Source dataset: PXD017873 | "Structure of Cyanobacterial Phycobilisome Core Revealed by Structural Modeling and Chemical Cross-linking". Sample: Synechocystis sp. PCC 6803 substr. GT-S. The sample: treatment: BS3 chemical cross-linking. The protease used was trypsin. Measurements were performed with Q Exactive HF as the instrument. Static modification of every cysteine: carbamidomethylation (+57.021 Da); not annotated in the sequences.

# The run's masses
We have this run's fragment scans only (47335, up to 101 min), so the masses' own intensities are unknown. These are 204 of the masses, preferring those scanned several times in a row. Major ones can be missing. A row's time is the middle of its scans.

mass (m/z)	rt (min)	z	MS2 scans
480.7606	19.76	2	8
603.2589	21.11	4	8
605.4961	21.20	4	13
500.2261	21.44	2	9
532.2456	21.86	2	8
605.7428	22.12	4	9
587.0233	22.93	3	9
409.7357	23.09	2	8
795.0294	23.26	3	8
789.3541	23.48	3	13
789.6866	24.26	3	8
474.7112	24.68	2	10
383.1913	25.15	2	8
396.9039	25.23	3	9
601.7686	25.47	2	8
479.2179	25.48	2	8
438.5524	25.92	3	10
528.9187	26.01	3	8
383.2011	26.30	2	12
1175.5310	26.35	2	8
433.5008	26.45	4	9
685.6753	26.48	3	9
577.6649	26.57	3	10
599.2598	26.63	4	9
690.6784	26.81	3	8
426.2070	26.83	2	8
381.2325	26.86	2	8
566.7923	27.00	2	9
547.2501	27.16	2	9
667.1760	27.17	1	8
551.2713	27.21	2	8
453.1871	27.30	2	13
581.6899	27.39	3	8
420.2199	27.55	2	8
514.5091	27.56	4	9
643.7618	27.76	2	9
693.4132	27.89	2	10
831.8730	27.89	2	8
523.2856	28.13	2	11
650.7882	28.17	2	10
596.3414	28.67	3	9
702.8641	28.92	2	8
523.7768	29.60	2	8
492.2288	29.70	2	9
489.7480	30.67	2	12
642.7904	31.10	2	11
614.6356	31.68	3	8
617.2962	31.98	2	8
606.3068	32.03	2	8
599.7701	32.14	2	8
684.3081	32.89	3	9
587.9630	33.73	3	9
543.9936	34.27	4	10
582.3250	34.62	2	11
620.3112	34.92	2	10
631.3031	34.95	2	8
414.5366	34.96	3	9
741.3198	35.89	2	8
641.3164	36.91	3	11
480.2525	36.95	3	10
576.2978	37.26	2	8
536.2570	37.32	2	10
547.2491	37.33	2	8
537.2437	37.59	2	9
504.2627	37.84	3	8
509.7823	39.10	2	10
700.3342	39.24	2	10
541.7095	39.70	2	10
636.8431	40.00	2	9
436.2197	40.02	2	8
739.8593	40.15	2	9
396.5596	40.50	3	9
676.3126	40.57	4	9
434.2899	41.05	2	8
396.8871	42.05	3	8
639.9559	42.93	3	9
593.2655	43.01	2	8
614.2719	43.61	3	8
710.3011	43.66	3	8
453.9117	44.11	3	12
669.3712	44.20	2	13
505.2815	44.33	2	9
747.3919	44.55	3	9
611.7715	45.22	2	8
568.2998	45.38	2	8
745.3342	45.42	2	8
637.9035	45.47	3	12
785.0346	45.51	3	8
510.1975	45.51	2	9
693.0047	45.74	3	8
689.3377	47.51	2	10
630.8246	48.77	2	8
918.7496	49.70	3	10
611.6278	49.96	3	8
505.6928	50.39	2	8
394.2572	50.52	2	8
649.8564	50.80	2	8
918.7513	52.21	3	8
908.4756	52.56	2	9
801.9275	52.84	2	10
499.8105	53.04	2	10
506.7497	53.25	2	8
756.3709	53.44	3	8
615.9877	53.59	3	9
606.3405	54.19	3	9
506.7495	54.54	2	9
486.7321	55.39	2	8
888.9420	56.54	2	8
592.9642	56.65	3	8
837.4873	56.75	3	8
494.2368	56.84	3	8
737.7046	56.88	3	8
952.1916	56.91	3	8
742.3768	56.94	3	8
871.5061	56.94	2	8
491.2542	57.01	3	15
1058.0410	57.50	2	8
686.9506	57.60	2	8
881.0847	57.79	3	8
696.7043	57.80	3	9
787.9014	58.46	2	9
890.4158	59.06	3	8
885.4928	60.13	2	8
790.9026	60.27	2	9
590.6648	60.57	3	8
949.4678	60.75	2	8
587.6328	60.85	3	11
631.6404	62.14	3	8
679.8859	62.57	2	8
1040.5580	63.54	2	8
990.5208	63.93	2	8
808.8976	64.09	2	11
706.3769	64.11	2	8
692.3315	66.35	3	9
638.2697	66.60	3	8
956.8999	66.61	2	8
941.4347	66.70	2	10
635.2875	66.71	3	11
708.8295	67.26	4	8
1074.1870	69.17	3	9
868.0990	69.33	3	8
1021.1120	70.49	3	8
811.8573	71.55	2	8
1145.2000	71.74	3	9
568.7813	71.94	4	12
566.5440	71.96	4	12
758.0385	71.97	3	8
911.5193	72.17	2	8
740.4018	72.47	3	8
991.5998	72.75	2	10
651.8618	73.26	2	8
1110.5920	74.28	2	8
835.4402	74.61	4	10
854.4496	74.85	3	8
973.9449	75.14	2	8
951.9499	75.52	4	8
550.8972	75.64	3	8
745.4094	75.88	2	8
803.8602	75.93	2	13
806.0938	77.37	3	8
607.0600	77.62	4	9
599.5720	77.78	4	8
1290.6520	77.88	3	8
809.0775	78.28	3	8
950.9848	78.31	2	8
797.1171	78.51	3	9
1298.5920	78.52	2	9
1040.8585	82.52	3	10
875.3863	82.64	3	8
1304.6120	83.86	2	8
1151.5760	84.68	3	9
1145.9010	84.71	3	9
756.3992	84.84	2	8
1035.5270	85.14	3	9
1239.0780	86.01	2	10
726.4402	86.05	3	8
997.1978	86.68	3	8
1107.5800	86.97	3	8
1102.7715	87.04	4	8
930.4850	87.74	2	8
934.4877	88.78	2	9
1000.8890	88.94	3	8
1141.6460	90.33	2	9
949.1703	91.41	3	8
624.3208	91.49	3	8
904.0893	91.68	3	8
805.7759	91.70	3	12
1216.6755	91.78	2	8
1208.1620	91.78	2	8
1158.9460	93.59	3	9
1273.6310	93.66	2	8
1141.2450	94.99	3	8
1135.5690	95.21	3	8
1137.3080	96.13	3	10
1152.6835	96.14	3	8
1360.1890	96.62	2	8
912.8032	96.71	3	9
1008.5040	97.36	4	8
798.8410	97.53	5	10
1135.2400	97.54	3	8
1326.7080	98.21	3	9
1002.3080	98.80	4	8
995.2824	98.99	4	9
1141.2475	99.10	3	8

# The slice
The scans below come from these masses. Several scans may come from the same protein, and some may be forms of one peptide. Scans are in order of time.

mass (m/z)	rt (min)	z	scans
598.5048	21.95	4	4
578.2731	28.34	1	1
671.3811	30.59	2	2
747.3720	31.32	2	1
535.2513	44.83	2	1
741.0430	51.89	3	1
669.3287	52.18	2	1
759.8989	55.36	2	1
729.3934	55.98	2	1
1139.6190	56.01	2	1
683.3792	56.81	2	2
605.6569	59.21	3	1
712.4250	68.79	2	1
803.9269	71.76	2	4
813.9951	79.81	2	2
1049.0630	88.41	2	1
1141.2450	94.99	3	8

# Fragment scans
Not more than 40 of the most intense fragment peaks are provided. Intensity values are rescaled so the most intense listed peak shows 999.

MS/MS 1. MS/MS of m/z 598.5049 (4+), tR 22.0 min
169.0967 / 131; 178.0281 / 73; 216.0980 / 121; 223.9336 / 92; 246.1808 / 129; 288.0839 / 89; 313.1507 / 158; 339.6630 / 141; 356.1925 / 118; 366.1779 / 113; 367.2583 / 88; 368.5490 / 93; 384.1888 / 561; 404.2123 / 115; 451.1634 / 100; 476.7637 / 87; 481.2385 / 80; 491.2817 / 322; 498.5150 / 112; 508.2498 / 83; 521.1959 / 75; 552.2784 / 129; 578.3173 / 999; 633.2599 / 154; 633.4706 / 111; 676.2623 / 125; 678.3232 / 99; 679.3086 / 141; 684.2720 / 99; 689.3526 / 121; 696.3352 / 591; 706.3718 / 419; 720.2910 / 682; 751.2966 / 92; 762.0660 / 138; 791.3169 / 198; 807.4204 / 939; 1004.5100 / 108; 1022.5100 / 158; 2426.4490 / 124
Best candidate: no confident match

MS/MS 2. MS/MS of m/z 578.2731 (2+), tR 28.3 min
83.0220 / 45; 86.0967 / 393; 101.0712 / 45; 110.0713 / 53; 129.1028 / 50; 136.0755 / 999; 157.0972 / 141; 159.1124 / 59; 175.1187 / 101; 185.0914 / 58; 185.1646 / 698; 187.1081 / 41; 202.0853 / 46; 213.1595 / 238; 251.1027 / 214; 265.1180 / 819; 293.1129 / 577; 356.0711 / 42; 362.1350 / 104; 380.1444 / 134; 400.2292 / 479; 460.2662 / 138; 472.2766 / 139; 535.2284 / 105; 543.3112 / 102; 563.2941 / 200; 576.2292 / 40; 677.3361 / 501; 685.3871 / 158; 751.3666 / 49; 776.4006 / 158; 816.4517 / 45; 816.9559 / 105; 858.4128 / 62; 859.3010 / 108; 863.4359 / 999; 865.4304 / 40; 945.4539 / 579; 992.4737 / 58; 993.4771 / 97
Best candidate: YESVNYPQR
Confidence in the match: 0.99
From: Arabinofuranosidase (abfB, Q55841)
Ions assigned: 101.0712 [Imm-Q]; 136.0755 [Imm-Y]; 159.1124 [internal SV-CO]; 175.1187 [y1]; 187.1081 [internal SV]; 265.1180 [a2]; 293.1129 [b2]; 362.1350 [b3-H2O]; 380.1444 [b3]; 400.2292 [y3]; 563.2941 [y4]; 576.2292 [b5-NH3]; 677.3361 [y5]; 776.4006 [y6]; 863.4359 [y7]; 992.4737 [y8]

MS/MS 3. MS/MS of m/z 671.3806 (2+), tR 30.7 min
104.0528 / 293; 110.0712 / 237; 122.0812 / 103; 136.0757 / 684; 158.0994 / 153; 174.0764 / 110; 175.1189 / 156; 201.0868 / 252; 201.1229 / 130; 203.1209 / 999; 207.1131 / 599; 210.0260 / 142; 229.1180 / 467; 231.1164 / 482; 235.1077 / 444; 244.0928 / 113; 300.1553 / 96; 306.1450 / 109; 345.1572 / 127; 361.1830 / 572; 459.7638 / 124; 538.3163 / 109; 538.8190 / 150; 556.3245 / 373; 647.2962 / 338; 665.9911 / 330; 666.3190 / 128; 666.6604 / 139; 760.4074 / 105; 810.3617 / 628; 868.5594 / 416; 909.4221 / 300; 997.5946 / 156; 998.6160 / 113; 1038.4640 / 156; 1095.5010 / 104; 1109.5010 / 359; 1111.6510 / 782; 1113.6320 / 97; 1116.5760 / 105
Best candidate: unidentified

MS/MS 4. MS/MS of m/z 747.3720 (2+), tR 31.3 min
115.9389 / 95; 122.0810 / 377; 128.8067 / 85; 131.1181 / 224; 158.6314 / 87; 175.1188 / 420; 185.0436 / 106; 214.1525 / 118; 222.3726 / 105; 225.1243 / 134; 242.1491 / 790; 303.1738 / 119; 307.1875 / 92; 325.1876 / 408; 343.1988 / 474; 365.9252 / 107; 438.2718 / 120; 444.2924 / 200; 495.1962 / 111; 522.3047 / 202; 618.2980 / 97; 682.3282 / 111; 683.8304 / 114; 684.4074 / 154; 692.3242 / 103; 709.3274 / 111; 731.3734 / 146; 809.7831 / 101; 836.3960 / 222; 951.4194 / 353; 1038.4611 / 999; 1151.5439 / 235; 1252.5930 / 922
Best candidate: LQTLSDQNYQQR
Confidence in the match: 0.99
From: CRISPR-associated RAMP Cmr3 (sll7089, Q6ZEA9)
Ions assigned: 175.1188 [y1]; 214.1525 [a2]; 225.1243 [b2-NH3]; 242.1491 [b2]; 303.1738 [y2]; 325.1876 [b3-H2O]; 343.1988 [b3]; 438.2718 [b4-H2O]; 836.3960 [y6]; 951.4194 [y7]; 1038.4611 [y8]; 1151.5439 [y9]; 1252.5930 [y10]

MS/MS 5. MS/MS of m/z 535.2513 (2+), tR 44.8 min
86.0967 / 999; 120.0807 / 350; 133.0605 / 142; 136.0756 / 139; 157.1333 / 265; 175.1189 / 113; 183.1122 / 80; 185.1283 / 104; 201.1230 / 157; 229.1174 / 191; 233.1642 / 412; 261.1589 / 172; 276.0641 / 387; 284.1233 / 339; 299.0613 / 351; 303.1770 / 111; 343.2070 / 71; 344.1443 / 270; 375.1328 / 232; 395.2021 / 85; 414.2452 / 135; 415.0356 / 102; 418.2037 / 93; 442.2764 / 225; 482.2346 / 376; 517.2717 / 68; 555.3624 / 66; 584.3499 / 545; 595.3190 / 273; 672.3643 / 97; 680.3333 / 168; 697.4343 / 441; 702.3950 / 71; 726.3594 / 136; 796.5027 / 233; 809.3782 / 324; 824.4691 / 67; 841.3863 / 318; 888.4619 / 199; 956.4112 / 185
Best candidate: LDDMLSGYR
Confidence in the match: 0.99
From: RfbJ protein (rfbJ, P73444)
Ions assigned: 86.0967 [Imm-L/I]; 136.0756 [Imm-Y]; 175.1189 [y1]; 201.1230 [a2]; 229.1174 [b2]; 344.1443 [b3]; 395.2021 [y3]; 482.2346 [y4]; 595.3190 [y5]; 726.3594 [y6]; 841.3863 [y7]; 956.4112 [y8]

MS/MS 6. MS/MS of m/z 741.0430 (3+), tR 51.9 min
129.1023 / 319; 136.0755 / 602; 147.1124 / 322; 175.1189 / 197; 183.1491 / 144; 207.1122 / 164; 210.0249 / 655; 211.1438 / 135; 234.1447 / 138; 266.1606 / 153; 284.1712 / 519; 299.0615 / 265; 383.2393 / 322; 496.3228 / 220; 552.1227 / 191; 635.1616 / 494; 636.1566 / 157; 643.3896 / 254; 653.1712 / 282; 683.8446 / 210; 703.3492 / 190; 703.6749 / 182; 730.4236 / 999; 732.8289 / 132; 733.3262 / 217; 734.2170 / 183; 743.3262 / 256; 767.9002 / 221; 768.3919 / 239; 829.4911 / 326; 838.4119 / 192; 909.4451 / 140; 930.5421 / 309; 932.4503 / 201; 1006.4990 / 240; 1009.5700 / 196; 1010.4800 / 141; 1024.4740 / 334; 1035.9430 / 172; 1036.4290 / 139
Best candidate: LPFAEEPVLYQSRPSGSESK
Confidence in the match: 0.90
From: RfbJ protein (rfbJ, P73444)
Ions assigned: 129.1023 [y1-H2O]; 136.0755 [Imm-Y]; 147.1124 [y1]; 183.1491 [a2]; 211.1438 [b2]; 234.1447 [y2]; 703.3492 [y19+++]; 767.9002 [y14++]; 932.4503 [y17++]

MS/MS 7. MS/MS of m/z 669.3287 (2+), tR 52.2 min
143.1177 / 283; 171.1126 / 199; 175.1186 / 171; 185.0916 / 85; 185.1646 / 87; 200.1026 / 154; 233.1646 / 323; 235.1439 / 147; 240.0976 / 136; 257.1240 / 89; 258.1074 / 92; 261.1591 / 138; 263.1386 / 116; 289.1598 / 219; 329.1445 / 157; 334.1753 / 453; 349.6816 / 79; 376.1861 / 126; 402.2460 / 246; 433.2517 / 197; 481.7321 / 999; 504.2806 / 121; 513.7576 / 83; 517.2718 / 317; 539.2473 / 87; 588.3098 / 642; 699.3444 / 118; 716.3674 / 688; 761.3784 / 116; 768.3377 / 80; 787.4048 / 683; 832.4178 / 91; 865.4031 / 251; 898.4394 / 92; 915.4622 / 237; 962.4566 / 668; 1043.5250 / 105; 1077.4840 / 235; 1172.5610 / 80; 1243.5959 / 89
Best candidate: LFDPPTEFSER
Confidence in the match: 0.90
From: Acetyl-coenzyme A synthetase (acsA, Q55404)
Ions assigned: 175.1186 [y1]; 233.1646 [a2]; 261.1591 [b2]; 376.1861 [b3]; 481.7321 [y8++]; 539.2473 [y9++]; 865.4031 [y7]; 962.4566 [y8]; 1077.4840 [y9]

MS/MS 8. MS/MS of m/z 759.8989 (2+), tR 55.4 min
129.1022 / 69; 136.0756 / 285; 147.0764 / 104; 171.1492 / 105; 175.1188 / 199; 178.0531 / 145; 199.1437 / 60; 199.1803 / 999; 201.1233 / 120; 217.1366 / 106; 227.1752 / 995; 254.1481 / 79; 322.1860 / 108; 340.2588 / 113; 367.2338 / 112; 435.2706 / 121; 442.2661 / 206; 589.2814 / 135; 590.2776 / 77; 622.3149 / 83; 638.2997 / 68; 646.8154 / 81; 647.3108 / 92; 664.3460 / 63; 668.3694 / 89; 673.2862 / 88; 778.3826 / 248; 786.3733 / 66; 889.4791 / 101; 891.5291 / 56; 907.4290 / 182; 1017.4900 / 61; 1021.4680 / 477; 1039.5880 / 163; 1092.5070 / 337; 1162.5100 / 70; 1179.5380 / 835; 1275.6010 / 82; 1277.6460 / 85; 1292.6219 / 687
Best candidate: IILSANENNDLFR
Confidence in the match: 0.99
From: Arabinofuranosidase (abfB, Q55841)
Ions assigned: 175.1188 [y1]; 199.1803 [a2]; 201.1233 [internal LS]; 227.1752 [b2]; 322.1860 [y2]; 340.2588 [b3]; 435.2706 [y3]; 590.2776 [y10++]; 638.2997 [y11-NH3++]; 646.8154 [y11++]; 647.3108 [y5-NH3]; 664.3460 [y5]; 778.3826 [y6]; 907.4290 [y7]; 1021.4680 [y8]; 1092.5070 [y9]; 1162.5100 [y10-NH3]; 1179.5380 [y10]; 1275.6010 [y11-NH3]; 1292.6219 [y11]

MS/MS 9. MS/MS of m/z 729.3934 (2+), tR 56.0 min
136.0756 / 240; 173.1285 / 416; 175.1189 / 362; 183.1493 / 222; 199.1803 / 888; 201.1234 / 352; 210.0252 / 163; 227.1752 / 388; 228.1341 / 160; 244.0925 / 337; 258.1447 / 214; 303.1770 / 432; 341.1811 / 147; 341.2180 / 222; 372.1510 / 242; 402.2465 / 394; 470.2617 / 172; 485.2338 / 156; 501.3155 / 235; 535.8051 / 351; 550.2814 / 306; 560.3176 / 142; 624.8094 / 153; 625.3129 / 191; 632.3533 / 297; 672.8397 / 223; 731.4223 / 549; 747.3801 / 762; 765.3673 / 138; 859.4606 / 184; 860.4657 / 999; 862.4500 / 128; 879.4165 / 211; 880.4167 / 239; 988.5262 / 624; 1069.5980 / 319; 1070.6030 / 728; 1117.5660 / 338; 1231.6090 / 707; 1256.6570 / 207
Best candidate: LINEQLDMVVGAR
Confidence in the match: 0.99
From: RfbJ protein (rfbJ, P73444)
Ions assigned: 175.1189 [y1]; 199.1803 [a2]; 227.1752 [b2]; 228.1341 [internal IN]; 244.0925 [internal NE]; 303.1770 [y3]; 341.2180 [b3]; 372.1510 [internal NEQ]; 402.2465 [y4]; 470.2617 [b4]; 485.2338 [internal INEQ]; 501.3155 [y5]; 550.2814 [y10-H2O++]; 632.3533 [y6]; 747.3801 [y7]; 860.4657 [y8]; 988.5262 [y9]; 1117.5660 [y10]; 1231.6090 [y11]

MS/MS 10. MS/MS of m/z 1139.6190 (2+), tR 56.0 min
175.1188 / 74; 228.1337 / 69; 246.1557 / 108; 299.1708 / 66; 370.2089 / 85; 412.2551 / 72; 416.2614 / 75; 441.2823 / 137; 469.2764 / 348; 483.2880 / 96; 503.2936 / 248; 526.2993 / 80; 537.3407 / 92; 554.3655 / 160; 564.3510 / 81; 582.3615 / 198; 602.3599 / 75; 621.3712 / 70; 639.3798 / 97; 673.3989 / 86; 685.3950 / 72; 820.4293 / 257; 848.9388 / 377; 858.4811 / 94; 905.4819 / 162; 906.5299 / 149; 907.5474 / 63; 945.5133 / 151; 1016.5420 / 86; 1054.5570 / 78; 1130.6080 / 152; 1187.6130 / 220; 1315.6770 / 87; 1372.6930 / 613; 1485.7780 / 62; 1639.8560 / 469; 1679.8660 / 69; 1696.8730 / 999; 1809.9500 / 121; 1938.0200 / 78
Best candidate: IQVQLGNQIPHHFFPAIYR
Confidence in the match: 0.70
Alternatives: IQVLQGNQIPHHFFPAIYR 0.05
Ions assigned (first sequence): 175.1188 [y1]; 228.1337 [internal QV]; 299.1708 [internal QLG]; 441.2823 [a4]; 469.2764 [b4]; 554.3655 [a5]; 564.3510 [b5-H2O]; 582.3615 [b5]; 621.3712 [b6-H2O]; 639.3798 [b6]; 820.4293 [y13++]; 848.9388 [y14++]; 905.4819 [y15++]; 1130.6080 [precursor-H2O++]; 1187.6130 [y9]; 1639.8560 [y13]; 1696.8730 [y14]; 1809.9500 [y15]; 1938.0200 [y16]

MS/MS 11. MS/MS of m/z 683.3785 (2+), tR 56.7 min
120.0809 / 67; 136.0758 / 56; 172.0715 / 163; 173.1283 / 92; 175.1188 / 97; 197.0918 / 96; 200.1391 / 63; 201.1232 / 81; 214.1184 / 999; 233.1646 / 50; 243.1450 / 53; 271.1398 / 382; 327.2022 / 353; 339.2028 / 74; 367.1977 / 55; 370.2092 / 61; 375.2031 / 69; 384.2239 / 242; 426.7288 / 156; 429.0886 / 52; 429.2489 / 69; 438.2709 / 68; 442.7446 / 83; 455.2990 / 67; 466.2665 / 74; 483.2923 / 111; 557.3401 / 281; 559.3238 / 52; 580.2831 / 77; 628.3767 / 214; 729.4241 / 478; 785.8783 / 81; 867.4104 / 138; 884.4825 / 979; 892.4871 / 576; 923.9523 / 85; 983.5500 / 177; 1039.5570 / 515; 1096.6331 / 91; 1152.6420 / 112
Best candidate: VNIFYTAPTAIR
Confidence in the match: 0.99
From: Acetyl-coenzyme A synthetase (acsA, Q55404)
Ions assigned: 120.0809 [Imm-F]; 136.0758 [Imm-Y]; 175.1188 [y1]; 197.0918 [b2-NH3]; 214.1184 [b2]; 327.2022 [b3]; 375.2031 [internal NIF]; 557.3401 [y5]; 628.3767 [y6]; 729.4241 [y7]; 892.4871 [y8]; 1039.5570 [y9]; 1152.6420 [y10]

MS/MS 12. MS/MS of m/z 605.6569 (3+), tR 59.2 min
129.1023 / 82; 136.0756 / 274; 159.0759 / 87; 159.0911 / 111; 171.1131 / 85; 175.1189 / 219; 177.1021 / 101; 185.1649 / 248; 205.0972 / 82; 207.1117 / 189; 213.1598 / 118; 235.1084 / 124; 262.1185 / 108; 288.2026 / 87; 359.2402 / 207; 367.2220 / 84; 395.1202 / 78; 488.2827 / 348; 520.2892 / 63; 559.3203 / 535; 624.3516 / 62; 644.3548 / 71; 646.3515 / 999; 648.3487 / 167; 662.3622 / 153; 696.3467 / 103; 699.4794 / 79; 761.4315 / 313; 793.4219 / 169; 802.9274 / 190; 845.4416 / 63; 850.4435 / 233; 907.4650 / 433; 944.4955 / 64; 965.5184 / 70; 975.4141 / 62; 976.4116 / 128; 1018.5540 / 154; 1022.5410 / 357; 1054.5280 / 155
Best candidate: IGAPHSVVFGGFSAEALR
Confidence in the match: 0.99
From: Acetyl-coenzyme A synthetase (acsA, Q55404)
Ions assigned: 159.0759 [internal SA]; 171.1131 [b2]; 175.1189 [y1]; 177.1021 [internal FG-CO]; 205.0972 [internal FG]; 207.1117 [internal FS-CO]; 235.1084 [internal FS]; 262.1185 [internal FGG]; 288.2026 [y2]; 359.2402 [y3]; 488.2827 [y4]; 520.2892 [internal PHSVV]; 559.3203 [y5]; 644.3548 [b7-H2O]; 646.3515 [y6]; 662.3622 [b7]; 761.4315 [b8]; 793.4219 [y7]; 850.4435 [y8]; 907.4650 [y9]; 965.5184 [b10]; 1022.5410 [b11]; 1054.5280 [y10]

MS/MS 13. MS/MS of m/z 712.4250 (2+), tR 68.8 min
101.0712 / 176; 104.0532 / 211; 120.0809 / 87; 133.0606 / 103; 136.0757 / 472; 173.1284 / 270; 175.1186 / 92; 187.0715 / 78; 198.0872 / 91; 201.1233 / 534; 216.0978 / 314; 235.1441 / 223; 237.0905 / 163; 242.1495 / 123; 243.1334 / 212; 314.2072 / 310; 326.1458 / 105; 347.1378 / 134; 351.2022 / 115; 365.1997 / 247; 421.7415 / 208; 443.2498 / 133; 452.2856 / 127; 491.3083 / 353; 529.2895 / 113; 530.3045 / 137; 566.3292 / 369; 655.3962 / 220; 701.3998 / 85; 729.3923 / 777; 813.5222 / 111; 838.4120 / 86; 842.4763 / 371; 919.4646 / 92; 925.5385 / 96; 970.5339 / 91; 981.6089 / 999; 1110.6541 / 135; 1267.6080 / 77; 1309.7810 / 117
Best candidate: SILEPAGALAIAGLK
Confidence in the match: 0.90
From: L-threonine dehydratase (ilvA, P73375)
Ions assigned: 173.1284 [a2]; 201.1233 [b2]; 242.1495 [internal GAL]; 314.2072 [b3]; 443.2498 [b4]; 491.3083 [y11++]; 813.5222 [y9]; 981.6089 [y11]; 1110.6541 [y12]

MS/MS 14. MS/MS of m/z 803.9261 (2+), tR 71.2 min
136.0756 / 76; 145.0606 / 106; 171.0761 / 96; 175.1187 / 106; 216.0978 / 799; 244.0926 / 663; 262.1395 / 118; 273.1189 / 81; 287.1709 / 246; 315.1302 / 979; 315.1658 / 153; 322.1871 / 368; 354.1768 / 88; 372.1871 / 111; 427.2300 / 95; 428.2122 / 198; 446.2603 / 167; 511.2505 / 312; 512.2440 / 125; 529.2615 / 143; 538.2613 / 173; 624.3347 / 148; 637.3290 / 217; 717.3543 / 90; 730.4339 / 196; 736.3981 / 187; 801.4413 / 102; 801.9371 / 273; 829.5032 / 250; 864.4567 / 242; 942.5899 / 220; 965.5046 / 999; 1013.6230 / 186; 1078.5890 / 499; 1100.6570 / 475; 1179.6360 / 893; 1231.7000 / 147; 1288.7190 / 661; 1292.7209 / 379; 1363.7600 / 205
Best candidate: NEALTITQVVTDFR
Confidence in the match: 0.99
From: RfbJ protein (rfbJ, P73444)
Ions assigned: 175.1187 [y1]; 216.0978 [a2]; 244.0926 [b2]; 315.1302 [b3]; 322.1871 [y2]; 428.2122 [b4]; 511.2505 [b5-H2O]; 529.2615 [b5]; 538.2613 [y4]; 624.3347 [b6-H2O]; 637.3290 [y5]; 736.3981 [y6]; 864.4567 [y7]; 965.5046 [y8]; 1078.5890 [y9]; 1179.6360 [y10]; 1292.7209 [y11]; 1363.7600 [y12]

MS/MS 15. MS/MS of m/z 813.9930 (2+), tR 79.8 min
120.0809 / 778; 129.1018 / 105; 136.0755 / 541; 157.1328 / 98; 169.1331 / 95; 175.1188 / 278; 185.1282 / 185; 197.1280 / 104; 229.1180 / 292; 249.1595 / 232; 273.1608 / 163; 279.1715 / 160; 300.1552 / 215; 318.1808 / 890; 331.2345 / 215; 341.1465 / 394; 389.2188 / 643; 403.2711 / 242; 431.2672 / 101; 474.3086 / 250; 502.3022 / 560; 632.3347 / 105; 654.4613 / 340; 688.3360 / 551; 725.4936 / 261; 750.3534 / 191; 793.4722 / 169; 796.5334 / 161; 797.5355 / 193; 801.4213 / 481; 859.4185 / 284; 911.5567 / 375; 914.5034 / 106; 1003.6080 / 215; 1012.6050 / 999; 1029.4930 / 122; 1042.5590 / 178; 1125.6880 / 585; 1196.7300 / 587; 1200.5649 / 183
Best candidate: LGFIALTDAAPLIIAK
Confidence in the match: 0.99
From: Nitrate/nitrite binding protein NrtA (nrtA, P73452)
Ions assigned: 120.0809 [Imm-F]; 129.1018 [y1-H2O]; 157.1328 [internal IA-CO]; 185.1282 [internal IA]; 318.1808 [b3]; 331.2345 [y3]; 389.2188 [internal GFIA]; 403.2711 [a4]; 431.2672 [b4]; 474.3086 [a5]; 502.3022 [b5]; 654.4613 [y6]; 725.4936 [y7]; 796.5334 [y8]; 911.5567 [y9]; 1012.6050 [y10]; 1125.6880 [y11]; 1196.7300 [y12]

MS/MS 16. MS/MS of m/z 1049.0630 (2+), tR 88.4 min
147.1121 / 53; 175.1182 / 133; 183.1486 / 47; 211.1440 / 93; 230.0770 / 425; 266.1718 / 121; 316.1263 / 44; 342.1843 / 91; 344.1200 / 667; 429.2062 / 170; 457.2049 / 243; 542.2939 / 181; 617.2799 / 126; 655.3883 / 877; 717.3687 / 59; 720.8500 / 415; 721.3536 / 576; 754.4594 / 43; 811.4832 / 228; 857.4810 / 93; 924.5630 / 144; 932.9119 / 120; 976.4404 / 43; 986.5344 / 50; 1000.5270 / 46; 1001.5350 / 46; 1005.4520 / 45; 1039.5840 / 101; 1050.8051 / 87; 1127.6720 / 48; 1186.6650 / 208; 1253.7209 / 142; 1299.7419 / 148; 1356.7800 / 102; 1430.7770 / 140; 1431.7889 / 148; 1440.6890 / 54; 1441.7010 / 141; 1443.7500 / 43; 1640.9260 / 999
Best candidate: DNNIPIMIFDLGVPGNIVR
Confidence in the match: 0.99
From: Uridylate kinase (pyrH, P74457)
Ions assigned: 175.1182 [y1]; 183.1486 [internal IP-CO]; 211.1440 [internal IP]; 230.0770 [b2]; 316.1263 [a3]; 342.1843 [internal PIM]; 344.1200 [b3]; 429.2062 [a4]; 457.2049 [b4]; 655.3883 [y6]; 717.3687 [internal PIMIFD]; 754.4594 [y7]; 811.4832 [y8]; 924.5630 [y9]; 1039.5840 [y10]; 1186.6650 [y11]; 1299.7419 [y12]; 1430.7770 [y13]; 1431.7889 [y13 iso1]; 1640.9260 [y15]

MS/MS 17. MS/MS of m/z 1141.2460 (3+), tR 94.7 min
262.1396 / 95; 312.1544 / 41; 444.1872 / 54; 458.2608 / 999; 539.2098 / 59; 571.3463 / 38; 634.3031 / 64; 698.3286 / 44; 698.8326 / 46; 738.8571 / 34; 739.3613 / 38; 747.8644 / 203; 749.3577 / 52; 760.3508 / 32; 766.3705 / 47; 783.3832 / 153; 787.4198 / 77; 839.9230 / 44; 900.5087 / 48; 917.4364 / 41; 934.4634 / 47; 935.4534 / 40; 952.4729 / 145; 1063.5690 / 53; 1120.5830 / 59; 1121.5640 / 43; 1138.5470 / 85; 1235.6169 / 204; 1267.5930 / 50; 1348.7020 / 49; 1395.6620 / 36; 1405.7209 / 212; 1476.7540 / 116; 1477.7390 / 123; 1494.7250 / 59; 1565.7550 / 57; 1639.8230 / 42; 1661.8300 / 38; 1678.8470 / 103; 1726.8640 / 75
Best candidate: no reliable match

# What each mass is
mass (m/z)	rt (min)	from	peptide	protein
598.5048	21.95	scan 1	unlabelled	-
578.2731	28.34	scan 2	YESVNYPQR	abfB
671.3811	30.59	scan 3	unlabelled	-
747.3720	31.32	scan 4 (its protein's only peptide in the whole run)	LQTLSDQNYQQR	CRISPR-associated RAMP Cmr3 (Q6ZEA9) (rests on one peptide)
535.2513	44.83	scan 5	LDDMLSGYR	rfbJ
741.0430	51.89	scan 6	LPFAEEPVLYQSRPSGSESK	rfbJ
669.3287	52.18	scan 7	LFDPPTEFSER	acsA
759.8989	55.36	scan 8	IILSANENNDLFR	abfB
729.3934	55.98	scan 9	LINEQLDMVVGAR	rfbJ
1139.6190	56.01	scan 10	IQVQLGNQIPHHFFPAIYR (uncertain)	-
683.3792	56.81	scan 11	VNIFYTAPTAIR	acsA
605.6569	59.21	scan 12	IGAPHSVVFGGFSAEALR	acsA
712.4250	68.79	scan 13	SILEPAGALAIAGLK	ilvA
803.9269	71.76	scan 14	NEALTITQVVTDFR	rfbJ
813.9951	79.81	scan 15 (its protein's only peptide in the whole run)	LGFIALTDAAPLIIAK	nrtA (rests on one peptide)
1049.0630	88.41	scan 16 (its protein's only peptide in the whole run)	DNNIPIMIFDLGVPGNIVR	pyrH (rests on one peptide)
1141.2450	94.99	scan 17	unlabelled	-

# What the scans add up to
- Scans 2 and 8: 2 peptides of Arabinofuranosidase (abfB, Q55841). These scans cover residues 39-47 and 103-115 of its 177 residues.
- Scans 5, 6, 9 and 14: 4 peptides of RfbJ protein (rfbJ, P73444). These scans cover residues 19-32, 107-119, 152-160 and 192-211 of its 318 residues.
- Scans 7, 11 and 12: 3 peptides of Acetyl-coenzyme A synthetase (acsA, Q55404). These scans cover residues 14-24, 161-178 and 356-367 of its 653 residues.